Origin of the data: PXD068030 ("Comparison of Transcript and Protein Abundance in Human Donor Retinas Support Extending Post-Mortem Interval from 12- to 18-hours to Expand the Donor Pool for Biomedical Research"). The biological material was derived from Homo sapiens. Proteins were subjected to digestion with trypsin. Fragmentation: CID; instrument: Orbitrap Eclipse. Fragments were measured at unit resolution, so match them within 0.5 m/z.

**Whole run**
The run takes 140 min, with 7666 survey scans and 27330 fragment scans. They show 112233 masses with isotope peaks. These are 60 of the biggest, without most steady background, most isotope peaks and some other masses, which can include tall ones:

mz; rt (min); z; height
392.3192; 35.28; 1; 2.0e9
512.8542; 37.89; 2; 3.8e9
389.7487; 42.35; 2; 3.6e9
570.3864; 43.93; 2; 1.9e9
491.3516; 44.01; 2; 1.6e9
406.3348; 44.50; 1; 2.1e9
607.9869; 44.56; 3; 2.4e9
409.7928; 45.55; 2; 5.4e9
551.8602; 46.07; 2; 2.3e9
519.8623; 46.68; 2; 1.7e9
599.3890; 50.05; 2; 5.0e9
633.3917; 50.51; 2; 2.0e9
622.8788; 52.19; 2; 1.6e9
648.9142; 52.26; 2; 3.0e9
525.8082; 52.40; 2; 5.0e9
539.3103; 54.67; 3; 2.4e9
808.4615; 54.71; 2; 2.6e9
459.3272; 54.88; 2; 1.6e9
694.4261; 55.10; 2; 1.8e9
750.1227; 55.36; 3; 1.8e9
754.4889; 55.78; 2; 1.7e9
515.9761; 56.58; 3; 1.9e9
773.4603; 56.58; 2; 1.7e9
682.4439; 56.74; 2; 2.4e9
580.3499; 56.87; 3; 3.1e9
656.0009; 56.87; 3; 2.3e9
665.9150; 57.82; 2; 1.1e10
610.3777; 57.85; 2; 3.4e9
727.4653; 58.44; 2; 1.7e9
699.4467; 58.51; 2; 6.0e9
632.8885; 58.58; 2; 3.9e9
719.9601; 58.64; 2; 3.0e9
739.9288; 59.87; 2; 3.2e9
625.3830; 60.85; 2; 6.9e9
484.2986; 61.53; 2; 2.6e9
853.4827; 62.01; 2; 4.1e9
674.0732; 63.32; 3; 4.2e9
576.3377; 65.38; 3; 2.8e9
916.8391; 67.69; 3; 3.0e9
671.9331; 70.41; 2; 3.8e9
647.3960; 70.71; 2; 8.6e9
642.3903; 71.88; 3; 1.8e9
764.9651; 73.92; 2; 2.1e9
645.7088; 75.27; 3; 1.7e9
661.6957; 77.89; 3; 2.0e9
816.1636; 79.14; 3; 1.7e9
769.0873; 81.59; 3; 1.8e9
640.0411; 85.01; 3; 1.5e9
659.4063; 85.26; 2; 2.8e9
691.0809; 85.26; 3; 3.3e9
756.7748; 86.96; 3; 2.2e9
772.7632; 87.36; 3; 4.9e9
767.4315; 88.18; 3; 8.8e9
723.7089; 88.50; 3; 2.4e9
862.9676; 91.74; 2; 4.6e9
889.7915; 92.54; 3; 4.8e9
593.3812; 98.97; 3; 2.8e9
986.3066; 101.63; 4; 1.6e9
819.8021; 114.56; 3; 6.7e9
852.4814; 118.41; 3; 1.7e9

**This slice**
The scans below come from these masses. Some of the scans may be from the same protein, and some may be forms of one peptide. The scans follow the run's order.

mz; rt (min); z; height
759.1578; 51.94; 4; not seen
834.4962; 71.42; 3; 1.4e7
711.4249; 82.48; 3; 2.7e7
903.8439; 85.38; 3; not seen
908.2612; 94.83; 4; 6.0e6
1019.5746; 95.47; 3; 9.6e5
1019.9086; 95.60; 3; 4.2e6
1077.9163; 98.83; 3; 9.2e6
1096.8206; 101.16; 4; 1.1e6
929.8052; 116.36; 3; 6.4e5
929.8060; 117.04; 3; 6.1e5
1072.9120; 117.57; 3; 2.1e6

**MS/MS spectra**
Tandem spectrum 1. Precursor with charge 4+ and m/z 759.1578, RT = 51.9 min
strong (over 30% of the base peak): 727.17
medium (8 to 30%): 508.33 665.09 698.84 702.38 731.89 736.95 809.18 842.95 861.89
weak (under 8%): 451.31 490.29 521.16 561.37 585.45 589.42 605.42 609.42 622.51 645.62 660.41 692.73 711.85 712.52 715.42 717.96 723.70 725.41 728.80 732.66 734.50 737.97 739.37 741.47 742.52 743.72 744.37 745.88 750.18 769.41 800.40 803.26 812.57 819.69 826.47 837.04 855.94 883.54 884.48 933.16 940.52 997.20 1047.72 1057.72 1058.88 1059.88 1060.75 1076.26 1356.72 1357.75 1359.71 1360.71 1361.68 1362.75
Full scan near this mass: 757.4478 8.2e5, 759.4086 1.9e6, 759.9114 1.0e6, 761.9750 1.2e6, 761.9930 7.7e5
Sequences that fit:
1. [+304.2071]-K[+304.2071]HGC[+57.0215]AFLVDEVQTGGGC[+57.0215]TGK[+304.2071] | very strong
Marked peaks:
451.31	y1
508.33	y2
609.42	y3
665.09	b12(3+)
698.84	b13(3+)
736.95	b15(3+)
769.41	y4
809.18	b17(3+)
826.47	y5
842.95	b18(3+)
861.89	b19(3+)
933.16	b11(2+)
940.52	y7
997.20	b12(2+)
1047.72	b13(2+)

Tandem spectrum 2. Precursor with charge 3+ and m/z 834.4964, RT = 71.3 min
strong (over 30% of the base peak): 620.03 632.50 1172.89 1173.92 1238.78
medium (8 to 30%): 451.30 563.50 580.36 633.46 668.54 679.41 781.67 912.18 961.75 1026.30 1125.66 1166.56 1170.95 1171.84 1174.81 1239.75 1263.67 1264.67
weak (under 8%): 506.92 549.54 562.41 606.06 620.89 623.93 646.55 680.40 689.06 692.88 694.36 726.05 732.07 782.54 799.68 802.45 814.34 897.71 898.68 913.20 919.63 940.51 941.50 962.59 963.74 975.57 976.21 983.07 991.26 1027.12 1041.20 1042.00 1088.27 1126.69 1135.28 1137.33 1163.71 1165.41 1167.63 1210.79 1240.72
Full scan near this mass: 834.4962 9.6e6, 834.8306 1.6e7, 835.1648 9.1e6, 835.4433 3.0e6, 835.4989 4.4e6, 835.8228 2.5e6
Sequences that fit:
1. [+304.2071]-VNRPALGILPPENFVEK[+304.2071] | very strong
Marked peaks:
451.30	y1
562.41	y2-H2O
563.50	b8(2+)
580.36	y2
620.03	b9(2+)
632.50	y8(2+)
668.54	b10(2+)
679.41	y3
680.40	y3 M+1
689.06	y9(2+)
781.67	b12(2+)
912.18	b14(2+)
940.51	y5
941.50	y5 M+1
961.75	b15(2+)
1026.30	b16(2+)
1125.66	b8
1126.69	b8 M+1
1166.56	y7
1167.63	y7 M+1
1238.78	b9
1239.75	b9 M+1
1263.67	y8
1264.67	y8 M+1

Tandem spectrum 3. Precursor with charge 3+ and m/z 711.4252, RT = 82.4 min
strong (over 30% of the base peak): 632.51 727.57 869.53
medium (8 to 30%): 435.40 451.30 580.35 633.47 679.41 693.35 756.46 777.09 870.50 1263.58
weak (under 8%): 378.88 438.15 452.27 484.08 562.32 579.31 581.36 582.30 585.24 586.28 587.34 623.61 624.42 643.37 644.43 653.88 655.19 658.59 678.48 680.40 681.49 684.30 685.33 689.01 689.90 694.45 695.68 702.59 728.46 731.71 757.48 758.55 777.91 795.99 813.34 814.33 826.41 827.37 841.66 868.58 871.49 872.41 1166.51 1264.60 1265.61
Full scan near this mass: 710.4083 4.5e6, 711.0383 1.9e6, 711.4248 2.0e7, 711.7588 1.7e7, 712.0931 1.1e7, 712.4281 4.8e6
Against scan 2, this peptide measures about 369.21 Da lighter. The peaks in common include scan 2's y1, y2, y3, y8, y8(2+) and y9(2+). Moved by the same mass, divided by the ion's charge: that scan's b8 to 756.46 (b5 here), b9 to 869.53 (b6 here), b9(2+) to 435.40 (b6(2+) here), b14(2+) to 727.57 (b11(2+) here), b15(2+) to 777.09 (b12(2+) here).
Sequences that fit:
1. [+304.2071]-PALGILPPENFVEK[+304.2071] | very strong
Marked peaks:
435.40	b6(2+)
451.30	y1
452.27	y1 M+1
580.35	y2
581.36	y2 M+1
632.51	y8(2+)
643.37	b4
644.43	b4 M+1
679.41	y3
680.40	y3 M+1
689.01	y9(2+)
727.57	b11(2+)
756.46	b5
757.48	b5 M+1
777.09	b12(2+)
826.41	y4
827.37	y4 M+1
869.53	b6
870.50	b6 M+1
1263.58	y8
1264.60	y8 M+1

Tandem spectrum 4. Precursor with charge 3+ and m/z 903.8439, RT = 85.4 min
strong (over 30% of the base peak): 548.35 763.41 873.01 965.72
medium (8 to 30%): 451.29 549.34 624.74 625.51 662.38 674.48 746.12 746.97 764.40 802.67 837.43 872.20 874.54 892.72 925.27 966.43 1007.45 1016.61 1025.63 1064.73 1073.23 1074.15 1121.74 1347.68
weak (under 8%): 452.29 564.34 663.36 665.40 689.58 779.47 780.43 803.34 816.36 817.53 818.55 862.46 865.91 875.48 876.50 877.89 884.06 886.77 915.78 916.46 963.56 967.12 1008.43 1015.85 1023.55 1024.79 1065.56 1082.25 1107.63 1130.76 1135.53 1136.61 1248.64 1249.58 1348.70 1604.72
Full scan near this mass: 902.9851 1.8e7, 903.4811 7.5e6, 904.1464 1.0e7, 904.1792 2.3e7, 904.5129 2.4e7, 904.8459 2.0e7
Sequences that fit:
1. [+304.2071]-LELNSMQEQLIQAQNTLK[+304.2071] | strong
Marked peaks:
451.29	y1
452.29	y1 M+1
564.34	y2
665.40	y3
689.58	b9(2+)
746.12	b10(2+)
779.47	y4
802.67	b11(2+)
925.27	y13(2+)
965.72	b14(2+)
1016.61	y15-H2O(2+)
1025.63	y15(2+)
1064.73	b16-H2O(2+)
1082.25	y16(2+)

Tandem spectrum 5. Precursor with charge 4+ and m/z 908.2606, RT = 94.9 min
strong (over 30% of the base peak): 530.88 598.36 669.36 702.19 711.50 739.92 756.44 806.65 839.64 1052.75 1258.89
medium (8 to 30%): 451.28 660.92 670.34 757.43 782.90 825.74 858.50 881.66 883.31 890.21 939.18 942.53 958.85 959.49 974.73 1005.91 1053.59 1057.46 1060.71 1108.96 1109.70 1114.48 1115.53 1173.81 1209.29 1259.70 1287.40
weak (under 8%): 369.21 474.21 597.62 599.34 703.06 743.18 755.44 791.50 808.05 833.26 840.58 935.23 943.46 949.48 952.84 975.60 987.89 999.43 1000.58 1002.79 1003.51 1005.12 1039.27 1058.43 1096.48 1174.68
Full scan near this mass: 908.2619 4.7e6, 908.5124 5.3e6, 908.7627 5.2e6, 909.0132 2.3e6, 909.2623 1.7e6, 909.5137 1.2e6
Sequences that fit:
1. [+304.2071]-K[+304.2071]PLLPYTPGSDVAGVIEAVGDN[+0.9840]ASAFK[+304.2071] | strong
Marked peaks:
369.21	b1(2+)
451.28	y1
474.21	b3(2+)
530.88	b4(2+)
598.36	y2
599.34	y2 M+1
660.92	b6(2+)
669.36	y3
670.34	y3 M+1
711.50	b7(2+)
756.44	y4
757.43	y4 M+1
806.65	a2
939.18	b12(2+)
942.53	y6
943.46	y6 M+1
974.73	b13(2+)
1003.51	b14(2+)
1052.75	b15(2+)
1057.46	y7
1058.43	y7 M+1
1060.71	b4
1108.96	b16(2+)
1114.48	y8
1115.53	y8 M+1
1173.81	b17(2+)
1209.29	b18(2+)
1258.89	b19(2+)
1287.40	b20(2+)

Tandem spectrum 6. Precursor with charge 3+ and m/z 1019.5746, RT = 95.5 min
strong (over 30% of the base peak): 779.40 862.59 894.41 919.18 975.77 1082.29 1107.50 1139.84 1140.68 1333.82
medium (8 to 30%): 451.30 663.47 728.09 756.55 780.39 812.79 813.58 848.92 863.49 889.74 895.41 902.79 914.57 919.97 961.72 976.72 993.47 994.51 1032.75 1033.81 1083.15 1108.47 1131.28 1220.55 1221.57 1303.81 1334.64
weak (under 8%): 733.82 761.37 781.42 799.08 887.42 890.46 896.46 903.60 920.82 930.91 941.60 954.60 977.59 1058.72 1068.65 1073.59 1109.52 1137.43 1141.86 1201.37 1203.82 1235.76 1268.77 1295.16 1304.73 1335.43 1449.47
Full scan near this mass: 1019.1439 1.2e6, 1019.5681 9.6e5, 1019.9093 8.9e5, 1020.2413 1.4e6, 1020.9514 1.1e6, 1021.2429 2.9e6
Sequences that fit:
1. [+304.2071]-FALNHPELVEGLVLINVDPC[+57.0215]AK[+304.2071] | very strong
Marked peaks:
451.30	y1
663.47	b9(2+)
728.09	b10(2+)
756.55	b11(2+)
761.37	y4-H2O
779.40	y4
780.39	y4 M+1
812.79	b12(2+)
862.59	b13(2+)
887.42	b5
894.41	y5
895.41	y5 M+1
919.18	b14(2+)
975.77	b15(2+)
993.47	y6
994.51	y6 M+1
1032.75	b16(2+)
1082.29	b17(2+)
1107.50	y7
1108.47	y7 M+1
1139.84	b18(2+)
1220.55	y8
1221.57	y8 M+1
1303.81	b21(2+)
1333.82	y9
1334.64	y9 M+1

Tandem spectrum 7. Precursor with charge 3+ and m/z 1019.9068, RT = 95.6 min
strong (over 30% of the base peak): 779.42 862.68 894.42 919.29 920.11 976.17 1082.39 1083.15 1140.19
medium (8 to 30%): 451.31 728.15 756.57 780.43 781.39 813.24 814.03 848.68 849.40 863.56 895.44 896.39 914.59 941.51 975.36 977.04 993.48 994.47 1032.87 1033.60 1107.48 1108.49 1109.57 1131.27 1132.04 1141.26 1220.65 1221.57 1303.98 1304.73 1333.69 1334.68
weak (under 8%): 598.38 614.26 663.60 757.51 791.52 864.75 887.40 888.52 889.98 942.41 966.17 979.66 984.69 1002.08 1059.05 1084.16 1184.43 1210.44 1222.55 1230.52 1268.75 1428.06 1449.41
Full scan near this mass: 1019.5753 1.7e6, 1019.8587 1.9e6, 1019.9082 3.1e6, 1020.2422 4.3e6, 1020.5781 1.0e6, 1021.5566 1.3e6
Sequences that fit:
1. [+304.2071]-FALNHPELVEGLVLIN[+0.9840]VDPC[+57.0215]AK[+304.2071] | weak
2. [+304.2071]-FALN[+0.9840]HPELVEGLVLINVDPC[+57.0215]AK[+304.2071] | weak
Marked peaks (best match):
451.31	y1
728.15	b10(2+)
756.57	b11(2+)
779.42	y4
780.43	y4 M+1
813.24	b12(2+)
862.68	b13(2+)
887.40	b5
894.42	y5
895.44	y5 M+1
919.29	b14(2+)
984.69	b6
993.48	y6
994.47	y6 M+1
1032.87	b16(2+)
1082.39	b17(2+)
1108.49	y7
1109.57	y7 M+1
1131.27	b18-H2O(2+)
1140.19	b18(2+)
1221.57	y8
1222.55	y8 M+1
1303.98	y21(2+) or b21(2+)
1334.68	y9

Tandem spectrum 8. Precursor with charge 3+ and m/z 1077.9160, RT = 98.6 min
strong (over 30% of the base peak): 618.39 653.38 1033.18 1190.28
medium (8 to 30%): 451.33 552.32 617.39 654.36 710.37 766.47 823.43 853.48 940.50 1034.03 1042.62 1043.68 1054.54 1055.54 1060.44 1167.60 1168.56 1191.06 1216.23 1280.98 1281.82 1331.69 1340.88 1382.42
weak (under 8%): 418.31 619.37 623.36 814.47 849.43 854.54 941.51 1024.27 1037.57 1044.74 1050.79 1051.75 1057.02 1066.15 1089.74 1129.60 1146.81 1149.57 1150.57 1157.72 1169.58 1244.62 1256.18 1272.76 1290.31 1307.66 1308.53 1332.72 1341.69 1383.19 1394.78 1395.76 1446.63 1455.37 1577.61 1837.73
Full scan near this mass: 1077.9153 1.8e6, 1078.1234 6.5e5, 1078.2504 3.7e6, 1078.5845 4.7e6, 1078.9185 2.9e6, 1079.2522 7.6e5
Sequences that fit:
1. [+304.2071]-ISIPVDISDSDMM[+15.9949]LNIINSSITTK[+304.2071] | weak
2. [+304.2071]-ISIPVDISDSDM[+15.9949]MLNIINSSITTK[+304.2071] | weak
Marked peaks (best match):
418.31	b1
451.33	y1
552.32	y2
618.39	b3
619.37	b3 M+1
653.38	y3
654.36	y3 M+1
766.47	y4
814.47	b5
853.48	y5
854.54	y5 M+1
940.50	y6
941.51	y6 M+1
1033.18	b16(2+)
1037.57	y7-NH3
1042.62	b7
1043.68	b7 M+1
1054.54	y7
1055.54	y7 M+1
1089.74	b17(2+)
1129.60	b8
1146.81	b18(2+)
1149.57	y8-H2O
1150.57	y8-NH3
1167.60	y8
1168.56	y8 M+1
1190.28	b19(2+)
1244.62	b9
1290.31	b21(2+)
1307.66	y21(2+)
1331.69	b10
1332.72	b10 M+1
1340.88	b22(2+)
1382.42	b23-H2O(2+)
1394.78	y10
1395.76	y10 M+1
1446.63	b11

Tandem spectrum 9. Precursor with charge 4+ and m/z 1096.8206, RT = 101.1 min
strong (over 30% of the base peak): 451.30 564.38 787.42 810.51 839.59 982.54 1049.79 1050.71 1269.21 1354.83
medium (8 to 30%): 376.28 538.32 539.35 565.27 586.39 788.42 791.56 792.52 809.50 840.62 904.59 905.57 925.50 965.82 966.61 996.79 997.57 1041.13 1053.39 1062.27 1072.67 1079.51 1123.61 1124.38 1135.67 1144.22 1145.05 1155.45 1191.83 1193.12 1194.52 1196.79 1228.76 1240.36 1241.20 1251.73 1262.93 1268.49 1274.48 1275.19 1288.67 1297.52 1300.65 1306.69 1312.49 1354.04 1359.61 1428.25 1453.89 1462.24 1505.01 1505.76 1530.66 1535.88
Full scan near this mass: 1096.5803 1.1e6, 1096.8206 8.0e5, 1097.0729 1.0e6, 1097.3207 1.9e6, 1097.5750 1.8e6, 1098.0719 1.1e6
Sequences that fit:
1. [+304.2071]-APISNPGMSEAGNFGGNSFM[+15.9949]PAN[+0.9840]GLTVAQNQVLNLIK[+304.2071] | weak
2. [+304.2071]-APISNPGMSEAGNFGGNSFM[+15.9949]PANGLTVAQN[+0.9840]QVLNLIK[+304.2071] | very weak
3. [+304.2071]-APISNPGMSEAGNFGGNSFM[+15.9949]PANGLTVAQNQVLN[+0.9840]LIK[+304.2071] | very weak
4. [+304.2071]-APISNPGMSEAGNFGGNSFM[+15.9949]PANGLTVAQ[+0.9840]NQVLNLIK[+304.2071] | very weak
Marked peaks (best match):
376.28	b1
451.30	y1
564.38	y2
565.27	y2 M+1
586.39	b3
787.42	b5
788.42	b5 M+1
791.56	y4
792.52	y4 M+1
839.59	b14(2+)
904.59	y5
905.57	y5 M+1
1049.79	y17(2+)
1072.67	b8
1123.61	y18(2+)
1144.22	b20(2+)
1196.79	y19(2+)
1228.76	y8-NH3
1240.36	y20(2+)
1288.67	b10
1297.52	y21(2+)
1359.61	b11
1428.25	y24(2+)
1530.66	b13

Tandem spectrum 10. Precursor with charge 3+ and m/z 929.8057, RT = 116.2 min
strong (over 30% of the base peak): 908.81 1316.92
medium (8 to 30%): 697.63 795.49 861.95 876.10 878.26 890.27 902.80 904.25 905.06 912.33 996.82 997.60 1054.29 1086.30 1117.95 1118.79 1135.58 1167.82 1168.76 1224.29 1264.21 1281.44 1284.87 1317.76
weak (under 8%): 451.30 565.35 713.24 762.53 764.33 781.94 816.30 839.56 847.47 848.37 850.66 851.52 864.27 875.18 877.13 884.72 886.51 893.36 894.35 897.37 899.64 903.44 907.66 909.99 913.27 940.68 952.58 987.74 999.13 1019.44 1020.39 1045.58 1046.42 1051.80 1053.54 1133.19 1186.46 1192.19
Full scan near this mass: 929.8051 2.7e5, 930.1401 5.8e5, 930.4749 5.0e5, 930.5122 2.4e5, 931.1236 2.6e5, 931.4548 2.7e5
Sequences that fit:
1. [+304.2071]-IM[+15.9949]PLEDMNEFTTHILEVINAH | very strong
Marked peaks:
565.35	b2
697.63	y12(2+) or b9(2+)
795.49	y7
876.10	y15-H2O(2+)
886.51	b5-H2O
904.25	b5
905.06	b5 M+1
908.81	y8
909.99	y8 M+1
996.82	b14(2+)
1019.44	b6
1045.58	y9
1053.54	b15(2+)
1117.95	b16(2+)
1167.82	b17(2+)
1224.29	b18(2+)
1281.44	b19(2+)
1316.92	b20(2+)

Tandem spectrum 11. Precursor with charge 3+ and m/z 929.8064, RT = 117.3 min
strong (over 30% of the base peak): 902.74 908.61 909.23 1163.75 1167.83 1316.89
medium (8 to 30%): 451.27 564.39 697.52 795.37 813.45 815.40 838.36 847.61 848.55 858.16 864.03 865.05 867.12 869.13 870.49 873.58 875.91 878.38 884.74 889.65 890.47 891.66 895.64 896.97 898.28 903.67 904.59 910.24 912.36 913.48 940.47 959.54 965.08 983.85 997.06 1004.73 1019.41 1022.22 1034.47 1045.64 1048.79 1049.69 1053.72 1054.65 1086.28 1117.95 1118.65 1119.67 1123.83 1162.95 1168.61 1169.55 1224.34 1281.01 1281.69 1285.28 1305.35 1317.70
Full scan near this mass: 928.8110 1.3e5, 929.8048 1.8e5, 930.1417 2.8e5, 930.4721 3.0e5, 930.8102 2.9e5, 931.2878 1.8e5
Same precursor as scan 10. Shared peaks include scan 10's b14(2+), b15(2+), b17(2+), b18(2+), b20(2+), y7, y8 and y9.
Sequences that fit:
1. [+304.2071]-IM[+15.9949]PLEDMNEFTTHILEVINAH | strong
Marked peaks:
795.37	y7
904.59	b5
908.61	y8
940.47	b13(2+)
997.06	b14(2+)
1019.41	b6
1045.64	y9
1053.72	b15(2+)
1167.83	b17(2+)
1224.34	b18(2+)
1316.89	b20(2+)

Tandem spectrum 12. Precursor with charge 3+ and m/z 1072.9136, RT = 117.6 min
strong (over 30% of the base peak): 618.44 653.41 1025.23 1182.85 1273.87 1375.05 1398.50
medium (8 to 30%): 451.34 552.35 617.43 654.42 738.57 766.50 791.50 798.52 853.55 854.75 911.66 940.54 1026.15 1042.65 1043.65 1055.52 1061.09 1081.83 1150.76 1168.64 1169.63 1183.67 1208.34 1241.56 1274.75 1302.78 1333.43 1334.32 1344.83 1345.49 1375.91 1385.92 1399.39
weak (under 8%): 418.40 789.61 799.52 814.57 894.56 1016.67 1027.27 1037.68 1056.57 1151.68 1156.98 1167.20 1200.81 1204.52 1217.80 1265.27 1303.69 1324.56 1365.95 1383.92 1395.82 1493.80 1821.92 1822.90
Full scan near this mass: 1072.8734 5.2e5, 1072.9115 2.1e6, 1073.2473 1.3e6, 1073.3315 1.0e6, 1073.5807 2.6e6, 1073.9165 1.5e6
Sequences that fit:
1. [+304.2071]-ISIPVDISDSDMMLNIIN[+0.9840]SSITTK[+304.2071] | very strong
Marked peaks:
418.40	b1
451.34	y1
552.35	y2
618.44	b3
653.41	y3
654.42	y3 M+1
766.50	y4
789.61	b12(2+)
814.57	b5
853.55	y5
911.66	b14(2+)
940.54	y6
1025.23	b16(2+)
1037.68	y7-H2O
1042.65	b7
1043.65	b7 M+1
1055.52	y7
1056.57	y7 M+1
1081.83	b17(2+)
1150.76	y8-H2O
1168.64	y8
1169.63	y8 M+1
1182.85	b19(2+)
1273.87	b21-H2O(2+)
1333.43	b22(2+)
1375.05	b23-H2O(2+)
1383.92	b23(2+)
1395.82	y10
1821.92	b14
1822.90	b14 M+1

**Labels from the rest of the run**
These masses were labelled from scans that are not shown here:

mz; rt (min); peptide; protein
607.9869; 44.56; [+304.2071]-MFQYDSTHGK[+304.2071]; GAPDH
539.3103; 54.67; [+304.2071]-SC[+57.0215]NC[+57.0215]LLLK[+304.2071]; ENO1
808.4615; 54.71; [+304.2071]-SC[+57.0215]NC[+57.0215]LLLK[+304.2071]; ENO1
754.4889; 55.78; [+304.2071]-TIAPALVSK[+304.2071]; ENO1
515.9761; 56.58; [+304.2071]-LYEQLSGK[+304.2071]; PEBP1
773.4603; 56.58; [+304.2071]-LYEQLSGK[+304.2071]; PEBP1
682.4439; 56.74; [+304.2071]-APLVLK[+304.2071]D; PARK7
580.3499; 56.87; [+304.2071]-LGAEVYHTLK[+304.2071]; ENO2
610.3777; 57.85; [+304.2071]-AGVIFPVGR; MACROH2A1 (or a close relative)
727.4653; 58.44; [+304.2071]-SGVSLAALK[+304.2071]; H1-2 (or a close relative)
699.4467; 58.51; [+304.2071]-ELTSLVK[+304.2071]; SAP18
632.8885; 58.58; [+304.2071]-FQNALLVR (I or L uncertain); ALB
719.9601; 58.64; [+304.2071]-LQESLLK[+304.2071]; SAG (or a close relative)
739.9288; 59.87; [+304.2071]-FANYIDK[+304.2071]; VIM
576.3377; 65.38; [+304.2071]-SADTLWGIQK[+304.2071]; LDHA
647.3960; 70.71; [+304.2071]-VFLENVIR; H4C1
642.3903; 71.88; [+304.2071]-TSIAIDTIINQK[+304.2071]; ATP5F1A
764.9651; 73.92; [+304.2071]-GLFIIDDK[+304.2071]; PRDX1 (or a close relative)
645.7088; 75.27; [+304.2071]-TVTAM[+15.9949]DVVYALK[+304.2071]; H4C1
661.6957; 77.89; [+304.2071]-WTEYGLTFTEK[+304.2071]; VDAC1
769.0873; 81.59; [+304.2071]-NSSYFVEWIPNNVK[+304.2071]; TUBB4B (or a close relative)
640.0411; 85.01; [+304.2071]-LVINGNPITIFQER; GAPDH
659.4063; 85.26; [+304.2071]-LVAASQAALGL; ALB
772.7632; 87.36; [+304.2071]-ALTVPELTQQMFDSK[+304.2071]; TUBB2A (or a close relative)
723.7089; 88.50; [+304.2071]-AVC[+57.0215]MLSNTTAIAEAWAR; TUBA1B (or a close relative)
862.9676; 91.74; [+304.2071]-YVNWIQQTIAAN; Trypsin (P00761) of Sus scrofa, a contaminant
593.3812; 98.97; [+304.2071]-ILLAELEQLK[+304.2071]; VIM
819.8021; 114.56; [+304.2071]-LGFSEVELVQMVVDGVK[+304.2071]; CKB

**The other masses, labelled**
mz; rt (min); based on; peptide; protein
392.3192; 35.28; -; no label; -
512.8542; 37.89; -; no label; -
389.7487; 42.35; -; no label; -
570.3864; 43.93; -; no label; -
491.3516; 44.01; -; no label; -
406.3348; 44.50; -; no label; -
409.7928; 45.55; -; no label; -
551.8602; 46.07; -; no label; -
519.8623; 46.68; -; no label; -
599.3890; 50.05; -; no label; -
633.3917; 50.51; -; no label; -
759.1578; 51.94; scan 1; [+304.2071]-K[+304.2071]HGC[+57.0215]AFLVDEVQTGGGC[+57.0215]TGK[+304.2071]; ABAT
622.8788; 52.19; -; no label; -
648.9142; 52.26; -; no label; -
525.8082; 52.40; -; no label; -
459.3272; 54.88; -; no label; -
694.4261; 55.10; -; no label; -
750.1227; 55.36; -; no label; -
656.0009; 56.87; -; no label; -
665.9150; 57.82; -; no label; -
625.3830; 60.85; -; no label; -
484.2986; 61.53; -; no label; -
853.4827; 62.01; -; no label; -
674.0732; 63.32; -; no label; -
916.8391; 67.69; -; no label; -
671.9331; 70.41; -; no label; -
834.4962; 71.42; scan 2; [+304.2071]-VNRPALGILPPENFVEK[+304.2071]; ABAT
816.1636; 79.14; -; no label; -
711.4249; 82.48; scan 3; [+304.2071]-PALGILPPENFVEK[+304.2071]; ABAT
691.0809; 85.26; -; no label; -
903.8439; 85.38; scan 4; [+304.2071]-LELNSMQEQLIQAQNTLK[+304.2071]; EEA1
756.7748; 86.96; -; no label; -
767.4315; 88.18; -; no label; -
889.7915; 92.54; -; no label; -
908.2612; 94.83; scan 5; [+304.2071]-K[+304.2071]PLLPYTPGSDVAGVIEAVGDN[+0.9840]ASAFK[+304.2071]; CRYZ
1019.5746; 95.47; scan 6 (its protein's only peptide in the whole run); [+304.2071]-FALNHPELVEGLVLINVDPC[+57.0215]AK[+304.2071]; NDRG3 (rests on one peptide)
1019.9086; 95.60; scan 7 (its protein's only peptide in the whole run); [+304.2071]-FALNHPELVEGLVLIN[+0.9840]VDPC[+57.0215]AK[+304.2071] (site uncertain); NDRG3 (rests on one peptide)
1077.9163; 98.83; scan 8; [+304.2071]-ISIPVDISDSDMM[+15.9949]LNIINSSITTK[+304.2071] (site uncertain); CCT3
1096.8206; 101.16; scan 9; [+304.2071]-APISNPGMSEAGNFGGNSFM[+15.9949]PAN[+0.9840]GLTVAQNQVLNLIK[+304.2071] (only a guess); RPA2, if the peptide is right
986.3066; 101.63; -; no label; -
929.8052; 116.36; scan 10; [+304.2071]-IM[+15.9949]PLEDMNEFTTHILEVINAH; RPA2
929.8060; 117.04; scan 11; [+304.2071]-IM[+15.9949]PLEDMNEFTTHILEVINAH; RPA2
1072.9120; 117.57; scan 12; [+304.2071]-ISIPVDISDSDMMLNIIN[+0.9840]SSITTK[+304.2071]; CCT3
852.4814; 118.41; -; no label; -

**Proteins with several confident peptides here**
- Scans 1, 2 and 3: 3 peptides of 4-aminobutyrate aminotransferase, mitochondrial (ABAT, P80404). These scans cover residues 126-142 and 318-337 of its 500 residues.